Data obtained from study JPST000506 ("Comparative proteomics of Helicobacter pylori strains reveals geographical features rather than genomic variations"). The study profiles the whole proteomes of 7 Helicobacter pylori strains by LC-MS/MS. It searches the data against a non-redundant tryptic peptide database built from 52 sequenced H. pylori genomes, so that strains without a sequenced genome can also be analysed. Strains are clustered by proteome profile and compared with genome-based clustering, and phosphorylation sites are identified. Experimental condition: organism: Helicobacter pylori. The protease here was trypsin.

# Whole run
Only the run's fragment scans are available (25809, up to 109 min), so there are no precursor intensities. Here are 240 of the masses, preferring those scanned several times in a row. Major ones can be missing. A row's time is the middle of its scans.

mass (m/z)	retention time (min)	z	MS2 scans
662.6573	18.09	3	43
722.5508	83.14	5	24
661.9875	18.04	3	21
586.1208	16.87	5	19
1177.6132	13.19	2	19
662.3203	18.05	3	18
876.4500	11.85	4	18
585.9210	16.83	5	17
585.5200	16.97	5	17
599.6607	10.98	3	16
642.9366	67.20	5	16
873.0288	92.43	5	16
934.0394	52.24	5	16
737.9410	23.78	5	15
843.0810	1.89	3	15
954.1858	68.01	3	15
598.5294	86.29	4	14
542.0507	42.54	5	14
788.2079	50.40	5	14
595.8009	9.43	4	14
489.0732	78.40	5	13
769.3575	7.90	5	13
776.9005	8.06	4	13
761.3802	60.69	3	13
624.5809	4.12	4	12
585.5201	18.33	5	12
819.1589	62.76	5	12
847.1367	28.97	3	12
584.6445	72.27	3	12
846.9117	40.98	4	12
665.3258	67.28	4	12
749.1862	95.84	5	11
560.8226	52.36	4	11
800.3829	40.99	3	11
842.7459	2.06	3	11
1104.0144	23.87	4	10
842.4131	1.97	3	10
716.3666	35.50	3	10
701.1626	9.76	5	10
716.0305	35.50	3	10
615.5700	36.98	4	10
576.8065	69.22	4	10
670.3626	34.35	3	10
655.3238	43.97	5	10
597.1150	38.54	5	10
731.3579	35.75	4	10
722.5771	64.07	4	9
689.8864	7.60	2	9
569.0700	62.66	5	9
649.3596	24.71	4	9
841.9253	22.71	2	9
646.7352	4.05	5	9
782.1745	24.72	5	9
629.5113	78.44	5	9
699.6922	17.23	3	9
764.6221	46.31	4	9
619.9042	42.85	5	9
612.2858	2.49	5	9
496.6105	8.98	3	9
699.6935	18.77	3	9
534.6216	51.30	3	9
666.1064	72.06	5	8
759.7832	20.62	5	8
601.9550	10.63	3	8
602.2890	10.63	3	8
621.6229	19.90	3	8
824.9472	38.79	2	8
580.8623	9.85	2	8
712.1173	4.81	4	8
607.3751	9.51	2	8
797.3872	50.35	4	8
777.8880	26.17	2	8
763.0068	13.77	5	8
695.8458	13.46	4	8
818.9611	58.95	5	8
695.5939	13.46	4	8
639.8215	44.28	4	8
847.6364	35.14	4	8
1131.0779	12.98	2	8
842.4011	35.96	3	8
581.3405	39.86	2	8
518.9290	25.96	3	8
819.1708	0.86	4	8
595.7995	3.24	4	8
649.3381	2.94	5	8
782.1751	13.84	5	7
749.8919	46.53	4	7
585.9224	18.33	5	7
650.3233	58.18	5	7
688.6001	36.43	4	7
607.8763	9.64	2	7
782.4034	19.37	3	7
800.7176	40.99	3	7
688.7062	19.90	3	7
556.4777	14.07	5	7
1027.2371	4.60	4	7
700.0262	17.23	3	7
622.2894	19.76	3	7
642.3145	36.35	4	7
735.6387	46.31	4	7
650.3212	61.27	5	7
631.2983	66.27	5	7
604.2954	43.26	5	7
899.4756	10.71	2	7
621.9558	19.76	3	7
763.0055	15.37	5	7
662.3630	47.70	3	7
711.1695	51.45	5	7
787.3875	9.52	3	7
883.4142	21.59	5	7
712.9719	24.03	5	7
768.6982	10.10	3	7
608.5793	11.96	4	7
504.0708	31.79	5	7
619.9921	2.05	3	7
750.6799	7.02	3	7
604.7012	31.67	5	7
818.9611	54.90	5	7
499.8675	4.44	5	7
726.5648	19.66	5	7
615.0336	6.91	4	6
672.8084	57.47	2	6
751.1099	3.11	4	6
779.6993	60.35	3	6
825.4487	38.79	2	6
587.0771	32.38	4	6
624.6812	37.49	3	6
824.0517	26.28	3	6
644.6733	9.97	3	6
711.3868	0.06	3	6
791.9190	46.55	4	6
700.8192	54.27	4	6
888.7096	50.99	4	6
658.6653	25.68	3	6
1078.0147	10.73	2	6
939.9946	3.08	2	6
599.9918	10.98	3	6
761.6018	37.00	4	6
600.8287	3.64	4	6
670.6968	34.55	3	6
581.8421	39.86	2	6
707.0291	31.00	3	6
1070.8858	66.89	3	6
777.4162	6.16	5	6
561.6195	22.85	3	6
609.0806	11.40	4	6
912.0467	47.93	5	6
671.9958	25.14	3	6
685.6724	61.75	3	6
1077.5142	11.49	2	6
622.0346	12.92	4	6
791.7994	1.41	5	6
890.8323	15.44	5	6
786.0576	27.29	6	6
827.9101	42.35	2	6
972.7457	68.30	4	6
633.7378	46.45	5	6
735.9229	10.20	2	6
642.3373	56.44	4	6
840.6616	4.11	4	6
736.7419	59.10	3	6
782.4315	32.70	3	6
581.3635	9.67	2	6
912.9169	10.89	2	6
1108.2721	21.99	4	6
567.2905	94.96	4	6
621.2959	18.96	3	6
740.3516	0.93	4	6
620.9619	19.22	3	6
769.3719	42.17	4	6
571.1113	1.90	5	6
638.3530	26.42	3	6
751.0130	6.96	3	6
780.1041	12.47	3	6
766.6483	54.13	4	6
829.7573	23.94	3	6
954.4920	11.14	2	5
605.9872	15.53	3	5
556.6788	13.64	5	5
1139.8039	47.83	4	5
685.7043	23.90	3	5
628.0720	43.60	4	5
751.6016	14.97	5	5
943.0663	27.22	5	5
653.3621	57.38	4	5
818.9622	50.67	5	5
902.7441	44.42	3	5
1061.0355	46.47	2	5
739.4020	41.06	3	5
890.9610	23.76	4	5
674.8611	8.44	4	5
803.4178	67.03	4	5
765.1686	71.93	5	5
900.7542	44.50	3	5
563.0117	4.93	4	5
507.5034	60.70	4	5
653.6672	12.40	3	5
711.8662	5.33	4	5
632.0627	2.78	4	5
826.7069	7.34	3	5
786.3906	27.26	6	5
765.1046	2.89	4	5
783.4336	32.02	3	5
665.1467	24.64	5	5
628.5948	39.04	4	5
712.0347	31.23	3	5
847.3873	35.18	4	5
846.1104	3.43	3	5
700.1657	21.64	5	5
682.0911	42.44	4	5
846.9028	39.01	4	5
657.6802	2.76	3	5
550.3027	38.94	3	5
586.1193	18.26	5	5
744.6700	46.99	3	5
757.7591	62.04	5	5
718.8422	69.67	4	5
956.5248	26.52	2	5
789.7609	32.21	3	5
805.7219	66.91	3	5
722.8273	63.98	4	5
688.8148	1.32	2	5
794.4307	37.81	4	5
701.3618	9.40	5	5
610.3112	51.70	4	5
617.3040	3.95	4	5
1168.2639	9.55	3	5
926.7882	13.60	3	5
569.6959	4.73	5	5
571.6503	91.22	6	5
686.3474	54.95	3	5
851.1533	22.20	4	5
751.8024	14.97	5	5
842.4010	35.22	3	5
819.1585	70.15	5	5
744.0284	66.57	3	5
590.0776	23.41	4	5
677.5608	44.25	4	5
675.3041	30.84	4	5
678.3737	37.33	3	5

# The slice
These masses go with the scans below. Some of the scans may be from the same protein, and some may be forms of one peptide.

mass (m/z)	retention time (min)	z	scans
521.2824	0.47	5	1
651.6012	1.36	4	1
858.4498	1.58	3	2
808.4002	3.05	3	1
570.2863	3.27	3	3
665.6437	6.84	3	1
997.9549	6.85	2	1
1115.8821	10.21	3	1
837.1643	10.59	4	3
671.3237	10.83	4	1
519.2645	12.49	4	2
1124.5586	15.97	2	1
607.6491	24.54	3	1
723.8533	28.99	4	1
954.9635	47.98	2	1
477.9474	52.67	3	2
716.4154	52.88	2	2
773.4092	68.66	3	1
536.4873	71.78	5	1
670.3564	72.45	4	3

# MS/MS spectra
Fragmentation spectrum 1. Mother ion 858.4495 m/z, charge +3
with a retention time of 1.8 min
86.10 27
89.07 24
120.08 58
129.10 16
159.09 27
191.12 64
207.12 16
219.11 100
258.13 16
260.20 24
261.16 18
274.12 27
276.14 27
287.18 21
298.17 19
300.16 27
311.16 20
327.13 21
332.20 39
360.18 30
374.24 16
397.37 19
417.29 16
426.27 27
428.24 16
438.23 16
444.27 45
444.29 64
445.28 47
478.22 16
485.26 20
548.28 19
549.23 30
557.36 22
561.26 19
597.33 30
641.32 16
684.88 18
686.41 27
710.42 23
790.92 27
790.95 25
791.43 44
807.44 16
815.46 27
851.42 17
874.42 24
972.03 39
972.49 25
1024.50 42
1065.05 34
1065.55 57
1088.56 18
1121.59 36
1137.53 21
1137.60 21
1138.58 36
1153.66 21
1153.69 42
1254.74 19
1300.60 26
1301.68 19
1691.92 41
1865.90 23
Top hit: AFILWSFQPDNTPLKEEIPSIK
Confidence in the match: 99%
Competing matches: none close
What each peak is: 86.10 -> imm. L/I, 120.08 -> imm. F, 129.10 -> y1-H2O, 159.09 -> imm. W, 191.12 -> a2, 219.11 -> b2, 332.20 -> b3, 374.24 -> int(FIL), 417.29 -> a4, 426.27 -> y4-H2O, 445.28 -> b4, 557.36 -> y5, 597.33 -> int(PLKEE), 684.88 -> y12++, 686.41 -> y6, 790.92 -> y14++, 815.46 -> y7, 972.03 -> y17++, 1065.05 -> y18++, 1065.55 -> b18++, 1121.59 -> y19++, 1153.69 -> y10, 1254.74 -> y11, 1691.92 -> y15-NH3

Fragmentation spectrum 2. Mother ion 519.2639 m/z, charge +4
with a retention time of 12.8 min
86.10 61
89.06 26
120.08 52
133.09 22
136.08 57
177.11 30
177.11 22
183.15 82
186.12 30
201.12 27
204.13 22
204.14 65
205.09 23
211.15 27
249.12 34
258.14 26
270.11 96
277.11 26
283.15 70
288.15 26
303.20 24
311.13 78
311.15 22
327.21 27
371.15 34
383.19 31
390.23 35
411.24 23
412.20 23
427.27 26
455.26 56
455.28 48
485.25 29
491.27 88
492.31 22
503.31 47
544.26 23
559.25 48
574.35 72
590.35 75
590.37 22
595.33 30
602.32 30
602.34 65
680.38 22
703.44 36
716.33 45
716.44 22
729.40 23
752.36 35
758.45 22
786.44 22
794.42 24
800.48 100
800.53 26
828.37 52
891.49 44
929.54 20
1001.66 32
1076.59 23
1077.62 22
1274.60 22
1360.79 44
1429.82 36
Top hit: FYFTPGDLGFEPIVTSVGK
Confidence in the match: 99%
Competing matches: none close
What each peak is: 120.08 -> imm. F, 136.08 -> imm. Y, 186.12 -> y2-H2O, 270.11 -> int(PGD), 283.15 -> a2, 303.20 -> y3, 311.13 -> b2, 371.15 -> int(TPGD), 383.19 -> int(PGDL), 390.23 -> y4, 491.27 -> y5, 559.25 -> b4, 590.35 -> y6, 703.44 -> y7, 800.48 -> y8, 828.37 -> b7, 929.54 -> y9, 1076.59 -> y10, 1274.60 -> b11

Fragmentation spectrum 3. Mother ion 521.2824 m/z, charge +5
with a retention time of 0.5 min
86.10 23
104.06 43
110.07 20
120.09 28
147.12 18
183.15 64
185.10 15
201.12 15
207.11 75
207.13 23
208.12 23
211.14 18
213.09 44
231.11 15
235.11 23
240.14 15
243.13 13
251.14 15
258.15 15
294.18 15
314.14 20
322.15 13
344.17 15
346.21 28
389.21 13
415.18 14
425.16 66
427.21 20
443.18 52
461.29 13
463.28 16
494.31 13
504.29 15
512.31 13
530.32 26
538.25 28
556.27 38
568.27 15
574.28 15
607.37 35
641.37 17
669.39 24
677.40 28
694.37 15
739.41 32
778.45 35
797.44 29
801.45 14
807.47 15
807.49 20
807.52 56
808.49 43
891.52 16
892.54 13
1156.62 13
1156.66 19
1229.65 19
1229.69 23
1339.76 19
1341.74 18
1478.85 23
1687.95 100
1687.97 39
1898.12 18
Top hit: ETETLMPLPIHLAHQLTFALAQK
Confidence in the match: 90%
Competing matches: none close
What each peak is: 110.07 -> imm. H, 213.09 -> b2-H2O, 258.15 -> y2-NH3, 346.21 -> y3, 443.18 -> b4-H2O, 556.27 -> b5-H2O, 574.28 -> b5, 669.39 -> int(PIHLAH), 677.40 -> y6, 739.41 -> y13++, 778.45 -> y7, 891.52 -> y8, 1156.66 -> y10, 1687.97 -> y15, 1898.12 -> y17

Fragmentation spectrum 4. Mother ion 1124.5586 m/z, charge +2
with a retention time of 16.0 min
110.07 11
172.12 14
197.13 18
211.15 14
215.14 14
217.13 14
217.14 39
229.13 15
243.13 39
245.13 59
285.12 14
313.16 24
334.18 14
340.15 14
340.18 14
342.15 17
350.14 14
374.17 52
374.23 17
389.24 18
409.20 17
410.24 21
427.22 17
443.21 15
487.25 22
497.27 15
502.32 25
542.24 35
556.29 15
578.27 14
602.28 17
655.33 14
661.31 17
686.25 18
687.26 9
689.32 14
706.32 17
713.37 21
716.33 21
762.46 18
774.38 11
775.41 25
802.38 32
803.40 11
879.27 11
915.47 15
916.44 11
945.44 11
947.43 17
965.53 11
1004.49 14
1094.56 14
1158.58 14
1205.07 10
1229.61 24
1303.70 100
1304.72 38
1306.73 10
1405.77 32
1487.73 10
Top hit: MLEIDNQTPLESDFLLLEK
Confidence in the match: 90%
Competing matches: none close
What each peak is: 217.14 -> a2, 245.13 -> b2, 340.18 -> int(PLE), 350.14 -> int(SDF), 374.17 -> b3, 389.24 -> y3, 487.25 -> b4, 502.32 -> y4, 542.24 -> int(PLESD), 602.28 -> b5, 716.33 -> b6, 762.46 -> y6, 945.44 -> b8, 1303.70 -> y11

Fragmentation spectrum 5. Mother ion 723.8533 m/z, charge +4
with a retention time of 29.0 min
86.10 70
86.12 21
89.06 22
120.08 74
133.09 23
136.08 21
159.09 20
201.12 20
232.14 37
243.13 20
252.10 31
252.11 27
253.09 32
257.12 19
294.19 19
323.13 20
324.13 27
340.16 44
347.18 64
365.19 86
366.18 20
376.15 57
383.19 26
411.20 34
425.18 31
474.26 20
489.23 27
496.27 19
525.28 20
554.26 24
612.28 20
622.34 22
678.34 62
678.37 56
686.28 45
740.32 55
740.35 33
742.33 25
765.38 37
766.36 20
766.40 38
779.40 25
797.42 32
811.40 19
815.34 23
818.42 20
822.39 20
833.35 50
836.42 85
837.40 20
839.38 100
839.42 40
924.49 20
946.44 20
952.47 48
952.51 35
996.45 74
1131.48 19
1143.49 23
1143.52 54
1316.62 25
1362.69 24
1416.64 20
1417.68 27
Top hit: HNIPYDVLPGANALTTAFC[+57.0215]ASGFLEGR picked at isotope +1
Confidence in the match: 90%
Competing matches: none close
What each peak is: 86.10 -> imm. L/I, 120.08 -> imm. F, 136.08 -> imm. Y, 232.14 -> y2, 243.13 -> int(LE), 257.12 -> int(ANA), 340.16 -> int(PGAN), 347.18 -> b3-H2O, 365.19 -> b3, 376.15 -> int(PYD), 383.19 -> y7++, 411.20 -> b7-H2O++, 474.26 -> y4, 489.23 -> int(IPYD), 525.28 -> b9++, 678.37 -> y6, 740.35 -> b6, 765.38 -> y7, 818.42 -> y8-H2O, 822.39 -> b7-NH3, 836.42 -> y8, 839.42 -> b7, 924.49 -> a8, 952.47 -> b8, 996.45 -> y9, 1143.52 -> y10, 1362.69 -> b13, 1416.64 -> y13

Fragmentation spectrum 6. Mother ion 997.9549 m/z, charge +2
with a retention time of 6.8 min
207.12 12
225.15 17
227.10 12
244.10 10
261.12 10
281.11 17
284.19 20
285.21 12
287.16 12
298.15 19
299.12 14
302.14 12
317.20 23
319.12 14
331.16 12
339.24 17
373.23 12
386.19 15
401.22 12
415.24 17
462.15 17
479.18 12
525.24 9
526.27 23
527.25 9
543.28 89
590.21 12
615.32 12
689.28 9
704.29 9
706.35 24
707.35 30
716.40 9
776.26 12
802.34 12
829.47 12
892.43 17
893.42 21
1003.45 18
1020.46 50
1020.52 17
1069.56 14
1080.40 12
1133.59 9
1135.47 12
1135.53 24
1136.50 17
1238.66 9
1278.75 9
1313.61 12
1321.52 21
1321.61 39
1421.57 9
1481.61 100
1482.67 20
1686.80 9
Top hit: LGLMVC[+57.0215]WDQWYPEAAR
Confidence in the match: 99%
Competing matches: none close
What each peak is: 284.19 -> b3, 317.20 -> y3, 401.22 -> int(GLMV), 415.24 -> b4, 526.27 -> y5-NH3, 543.28 -> y5, 706.35 -> y6, 892.43 -> y7, 1003.45 -> y8-NH3, 1135.53 -> y9, 1321.61 -> y10, 1481.61 -> y11

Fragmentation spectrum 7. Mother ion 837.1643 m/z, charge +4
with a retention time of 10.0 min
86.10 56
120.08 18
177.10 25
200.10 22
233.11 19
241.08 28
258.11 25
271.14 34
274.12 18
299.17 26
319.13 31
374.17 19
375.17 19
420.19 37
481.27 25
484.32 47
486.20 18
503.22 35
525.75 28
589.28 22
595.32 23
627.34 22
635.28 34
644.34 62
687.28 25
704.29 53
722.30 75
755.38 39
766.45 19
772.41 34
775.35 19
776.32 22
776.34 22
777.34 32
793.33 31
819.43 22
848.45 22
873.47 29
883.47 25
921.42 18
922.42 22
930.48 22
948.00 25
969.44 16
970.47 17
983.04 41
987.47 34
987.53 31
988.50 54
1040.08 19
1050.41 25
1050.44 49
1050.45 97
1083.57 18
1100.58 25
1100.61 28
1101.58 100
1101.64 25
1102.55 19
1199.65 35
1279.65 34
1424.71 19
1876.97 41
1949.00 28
Top hit: FDITNNAEQLLNQAANIM[+15.9949]QVLNTQC[+57.0215]PLVR picked at isotope +1
Confidence in the match: 35%
Competing matches: FDITN[+0.9840]NAEQLLNQAANIM[+15.9949]QVLNTQC[+57.0215]PLVR (10%); FDITNN[+0.9840]AEQLLNQAANIM[+15.9949]QVLNTQC[+57.0215]PLVR (10%)
Either deamidation, or the instrument picked a heavier isotope.
What each peak is (best match): 120.08 -> imm. F, 484.32 -> y4, 627.34 -> y5-NH3, 644.34 -> y5, 755.38 -> y6-NH3, 772.41 -> y6, 873.47 -> y7, 970.47 -> y8-NH3, 1083.57 -> y9-NH3, 1100.58 -> y9, 1101.58 -> y9 isotope, 1199.65 -> y10

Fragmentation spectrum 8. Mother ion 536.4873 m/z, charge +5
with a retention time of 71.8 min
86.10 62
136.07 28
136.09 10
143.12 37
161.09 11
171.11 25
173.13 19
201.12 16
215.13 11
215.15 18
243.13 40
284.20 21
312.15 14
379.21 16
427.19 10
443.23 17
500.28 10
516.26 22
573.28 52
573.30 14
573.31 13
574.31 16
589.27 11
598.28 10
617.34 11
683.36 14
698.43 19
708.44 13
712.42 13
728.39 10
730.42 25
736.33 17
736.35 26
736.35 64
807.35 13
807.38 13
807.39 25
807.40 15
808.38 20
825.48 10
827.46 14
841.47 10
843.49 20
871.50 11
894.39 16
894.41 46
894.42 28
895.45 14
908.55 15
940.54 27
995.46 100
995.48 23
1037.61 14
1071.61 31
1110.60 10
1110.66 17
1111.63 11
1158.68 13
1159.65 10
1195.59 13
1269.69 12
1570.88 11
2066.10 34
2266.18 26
Top hit: GIIESLDLLRPIYSLTSAYGHFGR
Confidence in the match: 99%
Competing matches: none close
What each peak is: 143.12 -> a2, 171.11 -> b2, 284.20 -> b3, 379.21 -> y3, 516.26 -> y4, 573.28 -> y5, 728.39 -> b7, 736.35 -> y6, 807.39 -> y7, 841.47 -> b8, 894.42 -> y8, 995.46 -> y9, 1110.66 -> b10, 1195.59 -> y11, 1570.88 -> b14, 2066.10 -> y18, 2266.18 -> y20

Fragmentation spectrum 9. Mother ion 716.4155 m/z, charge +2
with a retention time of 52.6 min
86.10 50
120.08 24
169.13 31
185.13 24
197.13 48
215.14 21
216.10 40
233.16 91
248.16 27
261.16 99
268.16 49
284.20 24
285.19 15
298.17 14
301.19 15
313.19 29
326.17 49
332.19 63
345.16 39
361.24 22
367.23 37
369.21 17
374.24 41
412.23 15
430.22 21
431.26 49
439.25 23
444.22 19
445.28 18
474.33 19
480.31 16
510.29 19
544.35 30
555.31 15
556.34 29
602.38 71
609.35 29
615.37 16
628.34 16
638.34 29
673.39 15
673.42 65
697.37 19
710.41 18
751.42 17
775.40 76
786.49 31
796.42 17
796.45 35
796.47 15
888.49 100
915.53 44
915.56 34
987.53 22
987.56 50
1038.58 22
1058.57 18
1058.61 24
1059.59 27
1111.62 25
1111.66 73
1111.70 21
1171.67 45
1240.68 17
Top hit: LFLAVLC[+57.0215]ALVGQK
Confidence in the match: 99%
Competing matches: none close
What each peak is: 120.08 -> imm. F, 233.16 -> a2, 261.16 -> b2, 284.20 -> int(LAV), 332.19 -> y3, 345.16 -> int(LC[+57.0215]A), 374.24 -> b3, 431.26 -> y4, 445.28 -> b4, 544.35 -> b5, 615.37 -> y6, 775.40 -> y7, 888.49 -> b8, 987.56 -> y9, 1058.61 -> y10, 1171.67 -> y11
Apparently also in the isolation window: SGAITPVAVLEPVEIAGAIITK [z=3] - 216.10 -> b3, 248.16 -> y2, 430.22 -> b5, 474.33 -> y4, 602.38 -> y6, 673.42 -> y7, 796.45 -> b9, 1038.58 -> b11, 1111.66 -> y11

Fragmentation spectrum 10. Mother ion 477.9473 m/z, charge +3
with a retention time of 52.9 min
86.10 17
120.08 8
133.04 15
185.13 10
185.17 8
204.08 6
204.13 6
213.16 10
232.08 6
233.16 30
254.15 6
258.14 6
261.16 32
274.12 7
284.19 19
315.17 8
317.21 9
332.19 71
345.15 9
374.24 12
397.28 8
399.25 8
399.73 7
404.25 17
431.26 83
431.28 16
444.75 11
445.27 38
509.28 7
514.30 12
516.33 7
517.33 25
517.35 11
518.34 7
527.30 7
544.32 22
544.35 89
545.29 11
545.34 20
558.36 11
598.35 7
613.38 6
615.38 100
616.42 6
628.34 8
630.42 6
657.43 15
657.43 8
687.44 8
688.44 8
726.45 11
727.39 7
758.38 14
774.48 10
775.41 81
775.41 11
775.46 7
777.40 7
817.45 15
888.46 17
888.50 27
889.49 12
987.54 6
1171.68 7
Same neutral mass as scan 9, at another charge and at about the same time. The peaks in common include that scan's b4, b5, b8, y3, y4, y6, y7 and y11.
Top hit: LFLAVLC[+57.0215]ALVGQK
Confidence in the match: 99%
Competing matches: none close
What each peak is: 185.13 -> int(LA), 185.17 -> int(VL-CO), 213.16 -> int(VL), 233.16 -> a2, 258.14 -> y2-NH3, 261.16 -> b2, 274.12 -> int(LC[+57.0215]), 284.19 -> int(LAV), 315.17 -> y3-NH3, 332.19 -> y3, 345.15 -> int(LC[+57.0215]A), 374.24 -> b3, 397.28 -> int(LAVL), 431.26 -> y4, 444.75 -> y8++, 445.27 -> b4, 544.35 -> b5, 598.35 -> y6-NH3, 615.38 -> y6, 657.43 -> b6, 758.38 -> y7-NH3, 775.41 -> y7, 817.45 -> b7, 888.50 -> b8, 987.54 -> y9, 1171.68 -> y11

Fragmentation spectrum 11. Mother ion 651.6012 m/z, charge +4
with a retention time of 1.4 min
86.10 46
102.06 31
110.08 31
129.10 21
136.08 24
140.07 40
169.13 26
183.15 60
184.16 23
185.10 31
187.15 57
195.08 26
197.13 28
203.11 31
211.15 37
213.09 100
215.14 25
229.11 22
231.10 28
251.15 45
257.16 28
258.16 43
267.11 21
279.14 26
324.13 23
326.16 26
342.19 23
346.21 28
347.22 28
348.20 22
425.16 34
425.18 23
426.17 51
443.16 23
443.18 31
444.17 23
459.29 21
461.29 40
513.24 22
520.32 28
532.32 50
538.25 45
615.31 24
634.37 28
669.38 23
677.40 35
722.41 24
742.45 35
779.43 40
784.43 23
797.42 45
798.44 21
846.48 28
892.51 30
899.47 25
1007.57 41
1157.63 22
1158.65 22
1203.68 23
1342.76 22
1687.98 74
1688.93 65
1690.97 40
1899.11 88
Top hit: ETETLMPLPIHLAHQLTFALAQK picked at isotope +1
Confidence in the match: 45%
Competing matches: none close
What each peak is: 86.10 -> imm. L/I, 203.11 -> a2, 213.09 -> b2-H2O, 231.10 -> b2, 257.16 -> y2-H2O, 346.21 -> y3, 443.18 -> b4-H2O, 459.29 -> y4, 677.40 -> y6, 892.51 -> y16-NH3++, 1687.98 -> y15

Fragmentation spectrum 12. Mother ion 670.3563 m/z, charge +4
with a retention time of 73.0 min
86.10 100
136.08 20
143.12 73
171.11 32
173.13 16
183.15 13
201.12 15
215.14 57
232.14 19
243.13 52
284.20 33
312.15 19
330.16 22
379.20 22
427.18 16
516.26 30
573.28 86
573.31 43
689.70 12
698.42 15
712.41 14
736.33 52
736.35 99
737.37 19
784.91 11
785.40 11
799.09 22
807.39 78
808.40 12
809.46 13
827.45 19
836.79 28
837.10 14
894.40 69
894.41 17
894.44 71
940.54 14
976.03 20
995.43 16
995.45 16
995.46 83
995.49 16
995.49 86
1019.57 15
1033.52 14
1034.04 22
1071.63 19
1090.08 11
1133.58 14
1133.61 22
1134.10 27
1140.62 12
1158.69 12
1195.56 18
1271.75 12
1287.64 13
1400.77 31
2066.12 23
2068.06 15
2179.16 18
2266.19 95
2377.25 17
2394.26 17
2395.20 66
The same neutral mass as scan 8, in a different charge state. Shared peaks include that scan's y4, y5, y6, y7, y8, y9, y18 and y20.
Top hit: GIIESLDLLRPIYSLTSAYGHFGR
Confidence in the match: 99%
Competing matches: none close
What each peak is: 136.08 -> imm. Y, 143.12 -> a2, 171.11 -> b2, 173.13 -> int(SL-CO), 201.12 -> int(SL), 232.14 -> y2, 243.13 -> int(IE), 284.20 -> b3, 312.15 -> int(IES-H2O), 330.16 -> int(IES), 379.20 -> y3, 516.26 -> y4, 573.28 -> y5, 736.35 -> y6, 784.91 -> y14++, 799.09 -> y21+++, 807.39 -> y7, 836.79 -> y22+++, 894.41 -> y8, 976.03 -> y17++, 995.46 -> y9, 1090.08 -> y19++, 1133.61 -> y20++, 2066.12 -> y18, 2179.16 -> y19, 2266.19 -> y20, 2377.25 -> y21-H2O, 2395.20 -> y21

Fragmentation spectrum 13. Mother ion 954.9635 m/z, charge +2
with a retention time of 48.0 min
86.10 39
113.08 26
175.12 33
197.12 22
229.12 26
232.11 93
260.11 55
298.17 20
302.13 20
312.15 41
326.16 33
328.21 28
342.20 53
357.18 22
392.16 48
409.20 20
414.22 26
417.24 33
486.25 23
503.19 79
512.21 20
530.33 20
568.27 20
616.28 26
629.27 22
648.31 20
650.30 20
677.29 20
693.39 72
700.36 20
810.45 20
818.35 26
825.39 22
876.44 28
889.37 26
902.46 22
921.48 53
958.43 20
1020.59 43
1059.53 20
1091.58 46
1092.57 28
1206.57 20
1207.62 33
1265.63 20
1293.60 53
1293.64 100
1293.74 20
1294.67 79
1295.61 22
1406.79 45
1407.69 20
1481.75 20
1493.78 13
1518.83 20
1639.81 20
Top hit: [+57.0215]-MADQISDAVLDYIIER
Confidence in the match: 70%
Competing matches: none close
What each peak is: 175.12 -> y1, 232.11 -> a2, 260.11 -> b2, 357.18 -> int(DQI), 417.24 -> y3, 503.19 -> b4, 530.33 -> y4, 616.28 -> b5, 693.39 -> y5, 818.35 -> b7, 889.37 -> b8, 1293.64 -> y11

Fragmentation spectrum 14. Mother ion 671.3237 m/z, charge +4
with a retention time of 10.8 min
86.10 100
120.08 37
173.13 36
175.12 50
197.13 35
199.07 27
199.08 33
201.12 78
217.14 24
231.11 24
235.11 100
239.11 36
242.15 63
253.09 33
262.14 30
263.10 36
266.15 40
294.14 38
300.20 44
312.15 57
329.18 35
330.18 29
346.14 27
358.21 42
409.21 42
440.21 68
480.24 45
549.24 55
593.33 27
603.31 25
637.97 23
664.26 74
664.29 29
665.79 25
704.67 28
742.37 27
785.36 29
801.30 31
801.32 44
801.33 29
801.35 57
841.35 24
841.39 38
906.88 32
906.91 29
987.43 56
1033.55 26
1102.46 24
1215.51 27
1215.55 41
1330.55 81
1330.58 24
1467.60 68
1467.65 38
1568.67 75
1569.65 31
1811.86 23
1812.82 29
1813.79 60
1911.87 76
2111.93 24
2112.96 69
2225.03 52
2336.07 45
Top hit: ESLQLTVVMITHDLDSVHDC[+57.0215]VDR
Confidence in the match: 90%
Competing matches: none close
What each peak is: 175.12 -> y1, 312.15 -> b3-H2O, 440.21 -> b4-H2O, 549.24 -> y4, 637.97 -> y16+++, 664.26 -> y5, 665.79 -> y11++, 704.67 -> y18+++, 742.37 -> y19+++, 801.33 -> y6, 841.39 -> y14++, 906.91 -> y15++, 987.43 -> y8, 1102.46 -> y9, 1215.55 -> y10, 1330.58 -> y11, 1467.65 -> y12, 1568.67 -> y13, 1812.82 -> y15, 1911.87 -> y16, 2225.03 -> y19, 2336.07 -> y20-NH3

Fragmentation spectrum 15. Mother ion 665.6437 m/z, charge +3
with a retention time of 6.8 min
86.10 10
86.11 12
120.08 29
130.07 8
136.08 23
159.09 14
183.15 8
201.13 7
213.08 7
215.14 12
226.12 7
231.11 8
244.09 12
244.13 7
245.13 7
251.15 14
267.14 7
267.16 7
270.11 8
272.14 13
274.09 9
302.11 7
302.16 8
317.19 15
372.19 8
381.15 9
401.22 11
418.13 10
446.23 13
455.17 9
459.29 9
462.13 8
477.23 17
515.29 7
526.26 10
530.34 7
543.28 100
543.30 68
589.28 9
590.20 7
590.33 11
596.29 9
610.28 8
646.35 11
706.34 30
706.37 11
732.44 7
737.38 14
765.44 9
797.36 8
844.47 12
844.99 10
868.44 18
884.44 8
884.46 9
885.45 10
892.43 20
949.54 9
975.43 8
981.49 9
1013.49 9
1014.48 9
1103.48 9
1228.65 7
The same neutral mass as scan 6, in a different charge state and at about the same time. Recurring here: scan 6's y3, y5, y6 and y7.
Top hit: LGLMVC[+57.0215]WDQWYPEAAR
Confidence in the match: 90%
Competing matches: none close
What each peak is: 86.10 -> imm. L/I, 159.09 -> imm. W, 272.14 -> y5++, 317.19 -> y3, 446.23 -> y4, 526.26 -> y5-NH3, 543.30 -> y5, 706.34 -> y6, 892.43 -> y7, 975.43 -> b8, 1103.48 -> b9

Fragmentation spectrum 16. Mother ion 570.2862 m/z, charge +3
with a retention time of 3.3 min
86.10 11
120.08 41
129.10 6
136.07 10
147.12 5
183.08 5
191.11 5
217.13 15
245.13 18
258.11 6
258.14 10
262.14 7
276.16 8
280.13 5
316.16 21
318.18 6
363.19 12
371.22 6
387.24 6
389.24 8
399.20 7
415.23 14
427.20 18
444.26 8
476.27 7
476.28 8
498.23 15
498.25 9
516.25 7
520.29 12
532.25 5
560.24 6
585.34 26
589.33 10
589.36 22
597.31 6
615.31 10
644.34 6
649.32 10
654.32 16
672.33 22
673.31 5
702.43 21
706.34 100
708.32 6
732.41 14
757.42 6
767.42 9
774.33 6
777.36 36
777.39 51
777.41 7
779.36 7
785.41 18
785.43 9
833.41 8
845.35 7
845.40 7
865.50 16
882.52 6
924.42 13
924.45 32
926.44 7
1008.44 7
Top hit: EAPFAVGLFAGEMLEK
Confidence in the match: 99%
Competing matches: none close
What each peak is: 120.08 -> imm. F, 129.10 -> y1-H2O, 183.08 -> b2-H2O, 217.13 -> int(PF-CO), 245.13 -> int(PF), 258.11 -> int(AGE), 258.14 -> y2-H2O, 276.16 -> y2, 280.13 -> b3-H2O, 316.16 -> y5-H2O++, 318.18 -> int(FAV), 389.24 -> y3, 415.23 -> int(PFAV), 427.20 -> b4-H2O, 498.23 -> b5-H2O, 516.25 -> b5, 520.29 -> y4, 585.34 -> int(PFAVGL), 597.31 -> y11++, 615.31 -> b6, 644.34 -> a7, 649.32 -> y5, 654.32 -> b7-H2O, 672.33 -> b7, 706.34 -> y6, 757.42 -> a8, 767.42 -> b8-H2O, 777.39 -> y7, 785.41 -> b8, 924.45 -> y8

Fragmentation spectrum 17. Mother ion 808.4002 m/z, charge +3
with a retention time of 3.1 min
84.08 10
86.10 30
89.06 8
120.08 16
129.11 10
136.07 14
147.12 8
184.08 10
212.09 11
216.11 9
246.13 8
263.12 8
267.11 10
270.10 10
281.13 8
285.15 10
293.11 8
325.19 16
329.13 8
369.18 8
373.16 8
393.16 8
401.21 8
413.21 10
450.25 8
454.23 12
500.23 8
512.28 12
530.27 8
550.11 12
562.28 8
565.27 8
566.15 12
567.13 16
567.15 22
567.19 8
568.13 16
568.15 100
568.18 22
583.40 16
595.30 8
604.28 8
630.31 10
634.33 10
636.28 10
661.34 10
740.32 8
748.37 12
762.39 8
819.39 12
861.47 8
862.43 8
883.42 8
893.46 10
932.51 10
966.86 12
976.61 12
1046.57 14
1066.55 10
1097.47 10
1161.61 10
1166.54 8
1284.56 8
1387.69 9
Top hit: NASSLSADGALNLYNALSVATNEK
Confidence in the match: 90%
Competing matches: none close
What each peak is: 136.07 -> imm. Y, 562.28 -> y5, 661.34 -> y6, 748.37 -> y7, 861.47 -> y8, 932.51 -> y9, 1046.57 -> y10

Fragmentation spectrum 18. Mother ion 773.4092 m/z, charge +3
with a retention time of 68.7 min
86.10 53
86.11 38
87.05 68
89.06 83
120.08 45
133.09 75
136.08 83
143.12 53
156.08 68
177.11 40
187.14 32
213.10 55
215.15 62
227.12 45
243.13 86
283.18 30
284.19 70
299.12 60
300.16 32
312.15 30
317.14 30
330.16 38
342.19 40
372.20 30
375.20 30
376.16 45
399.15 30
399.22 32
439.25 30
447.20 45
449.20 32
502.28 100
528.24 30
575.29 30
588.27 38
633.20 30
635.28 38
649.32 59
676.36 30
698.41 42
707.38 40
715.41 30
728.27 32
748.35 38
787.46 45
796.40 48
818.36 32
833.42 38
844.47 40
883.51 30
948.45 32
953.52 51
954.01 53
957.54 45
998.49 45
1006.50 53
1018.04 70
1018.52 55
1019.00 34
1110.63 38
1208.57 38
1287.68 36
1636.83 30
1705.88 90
Against scan 12, the neutral mass is about 360.19 Da lighter. The peaks in common include that scan's b3. Shifted by that mass, divided by the ion's charge: that scan's y5 to 213.10 (y2 here), y6 to 376.16 (y3 here), y7 to 447.20 (y4 here), y9 to 635.28 (y6 here), y20++ to 953.52 (y17++ here).
Top hit: GIIESLDLLRPIYSLTSAYGH
Confidence in the match: 99%
Competing matches: none close
What each peak is: 86.10 -> imm. L/I, 143.12 -> a2, 156.08 -> y1, 213.10 -> y2, 284.19 -> b3, 330.16 -> int(IES), 376.16 -> y3, 447.20 -> y4, 635.28 -> y6, 748.35 -> y7, 953.52 -> y17++, 1018.04 -> y18++, 1110.63 -> b10, 1208.57 -> y11, 1705.88 -> y15

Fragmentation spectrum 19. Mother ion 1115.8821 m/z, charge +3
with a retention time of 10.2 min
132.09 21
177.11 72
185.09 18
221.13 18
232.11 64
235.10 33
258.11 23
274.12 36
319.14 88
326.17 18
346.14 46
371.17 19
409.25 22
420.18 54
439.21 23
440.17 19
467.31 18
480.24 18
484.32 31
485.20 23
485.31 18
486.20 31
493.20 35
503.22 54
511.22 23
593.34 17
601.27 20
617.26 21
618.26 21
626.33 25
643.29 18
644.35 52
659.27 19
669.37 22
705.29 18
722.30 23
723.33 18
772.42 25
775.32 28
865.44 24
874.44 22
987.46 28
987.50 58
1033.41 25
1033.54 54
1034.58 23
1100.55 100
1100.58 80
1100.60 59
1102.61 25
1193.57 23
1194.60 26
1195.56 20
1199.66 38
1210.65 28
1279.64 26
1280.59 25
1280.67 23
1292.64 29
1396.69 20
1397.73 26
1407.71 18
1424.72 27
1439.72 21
Top hit: FDITNNAEQLLNQAANIM[+15.9949]QVLNTQC[+57.0215]PLVR picked at isotope +1
Confidence in the match: 30%
Competing matches: FDITNNAEQLLN[+0.9840]QAANIM[+15.9949]QVLNTQC[+57.0215]PLVR (5%); FDITNNAEQLLNQAAN[+0.9840]IM[+15.9949]QVLNTQC[+57.0215]PLVR (5%)
Either deamidation, or the instrument picked a heavier isotope.
What each peak is (best match): 235.10 -> a2, 467.31 -> y4-NH3, 484.32 -> y4, 644.35 -> y5, 772.42 -> y6, 987.50 -> y8, 1100.58 -> y9, 1199.66 -> y10

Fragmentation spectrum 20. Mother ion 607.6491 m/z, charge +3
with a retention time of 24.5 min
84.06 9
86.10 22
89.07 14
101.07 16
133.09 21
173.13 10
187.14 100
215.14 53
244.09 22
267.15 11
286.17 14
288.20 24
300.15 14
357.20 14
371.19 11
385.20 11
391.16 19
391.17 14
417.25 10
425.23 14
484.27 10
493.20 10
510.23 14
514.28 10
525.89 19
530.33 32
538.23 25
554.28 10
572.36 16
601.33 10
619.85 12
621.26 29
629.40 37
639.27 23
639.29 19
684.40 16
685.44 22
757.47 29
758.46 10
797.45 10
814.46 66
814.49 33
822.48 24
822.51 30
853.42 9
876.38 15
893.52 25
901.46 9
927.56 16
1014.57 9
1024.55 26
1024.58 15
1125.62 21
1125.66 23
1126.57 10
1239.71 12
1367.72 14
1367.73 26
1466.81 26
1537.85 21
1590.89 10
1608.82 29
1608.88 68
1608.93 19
Top hit: [+57.0215]-ADFFTPASLGQVLEIR
Confidence in the match: 70%
Competing matches: none close
What each peak is: 244.09 -> b2, 288.20 -> y2, 391.16 -> b3, 417.25 -> y3, 530.33 -> y4, 538.23 -> b4, 621.26 -> b5-H2O, 629.40 -> y5, 639.27 -> b5, 797.45 -> y7-NH3, 814.49 -> y7, 876.38 -> b8-H2O, 927.56 -> y8

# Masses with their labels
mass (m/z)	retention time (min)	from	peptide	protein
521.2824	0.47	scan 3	ETETLMPLPIHLAHQLTFALAQK	metK
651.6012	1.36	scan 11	ETETLMPLPIHLAHQLTFALAQK picked at isotope +1 (only a guess)	metK, if the peptide is right
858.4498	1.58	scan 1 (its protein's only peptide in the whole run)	AFILWSFQPDNTPLKEEIPSIK	mqnC (rests on one peptide)
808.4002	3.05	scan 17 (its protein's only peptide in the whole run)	NASSLSADGALNLYNALSVATNEK	a variant or close relative of Probable L-asparaginase (A0A438PV41) (rests on one peptide)
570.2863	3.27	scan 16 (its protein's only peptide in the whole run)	EAPFAVGLFAGEMLEK	Phosphate acetyltransferase (A0AB74KL00) (rests on one peptide)
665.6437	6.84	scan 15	LGLMVC[+57.0215]WDQWYPEAAR	Carbon-nitrogen hydrolase (A0A7G1HN49)
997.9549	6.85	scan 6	LGLMVC[+57.0215]WDQWYPEAAR	Carbon-nitrogen hydrolase (A0A7G1HN49)
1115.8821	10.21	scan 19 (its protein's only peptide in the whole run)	FDITNNAEQLLNQAANIM[+15.9949]QVLNTQC[+57.0215]PLVR picked at isotope +1 (only a guess)	Outer membrane protein (A0AAC8MZW6), if the peptide is right (rests on one peptide)
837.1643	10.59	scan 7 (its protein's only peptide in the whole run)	FDITNNAEQLLNQAANIM[+15.9949]QVLNTQC[+57.0215]PLVR picked at isotope +1 (only a guess)	Outer membrane protein (A0AAC8MZW6), if the peptide is right (rests on one peptide)
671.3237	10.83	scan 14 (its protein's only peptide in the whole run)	ESLQLTVVMITHDLDSVHDC[+57.0215]VDR	ABC transporter ATP-binding protein (A0A2A6S7Y6) (rests on one peptide)
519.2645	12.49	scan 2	FYFTPGDLGFEPIVTSVGK	Carbon-nitrogen hydrolase (A0A7G1HN49)
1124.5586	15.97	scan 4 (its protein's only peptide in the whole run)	MLEIDNQTPLESDFLLLEK	ybeY (rests on one peptide)
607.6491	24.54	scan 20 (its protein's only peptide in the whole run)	[+57.0215]-ADFFTPASLGQVLEIR (uncertain)	ybgC, if the peptide is right (rests on one peptide)
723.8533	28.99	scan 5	HNIPYDVLPGANALTTAFC[+57.0215]ASGFLEGR picked at isotope +1	rsmI
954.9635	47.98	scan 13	[+57.0215]-MADQISDAVLDYIIER (uncertain)	metK, if the peptide is right
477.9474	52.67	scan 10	LFLAVLC[+57.0215]ALVGQK	Geranyl transferase (A0AB73QQK3)
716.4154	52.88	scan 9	LFLAVLC[+57.0215]ALVGQK	Geranyl transferase (A0AB73QQK3)
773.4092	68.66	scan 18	GIIESLDLLRPIYSLTSAYGH	metK
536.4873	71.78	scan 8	GIIESLDLLRPIYSLTSAYGHFGR	metK
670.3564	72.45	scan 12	GIIESLDLLRPIYSLTSAYGHFGR	metK

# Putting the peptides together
- Scans 2, 6 and 15: 2 peptides of Carbon-nitrogen hydrolase (HPKE_09240, A0A7G1HN49). These scans cover residues 128-162 of its 293 residues.
- Scans 3, 8, 12 and 18: 3 peptides of S-adenosylmethionine synthase (metK, P56460). These scans cover residues 130-152 and 340-363 of its 385 residues. Scans 11 and 13 may belong here too.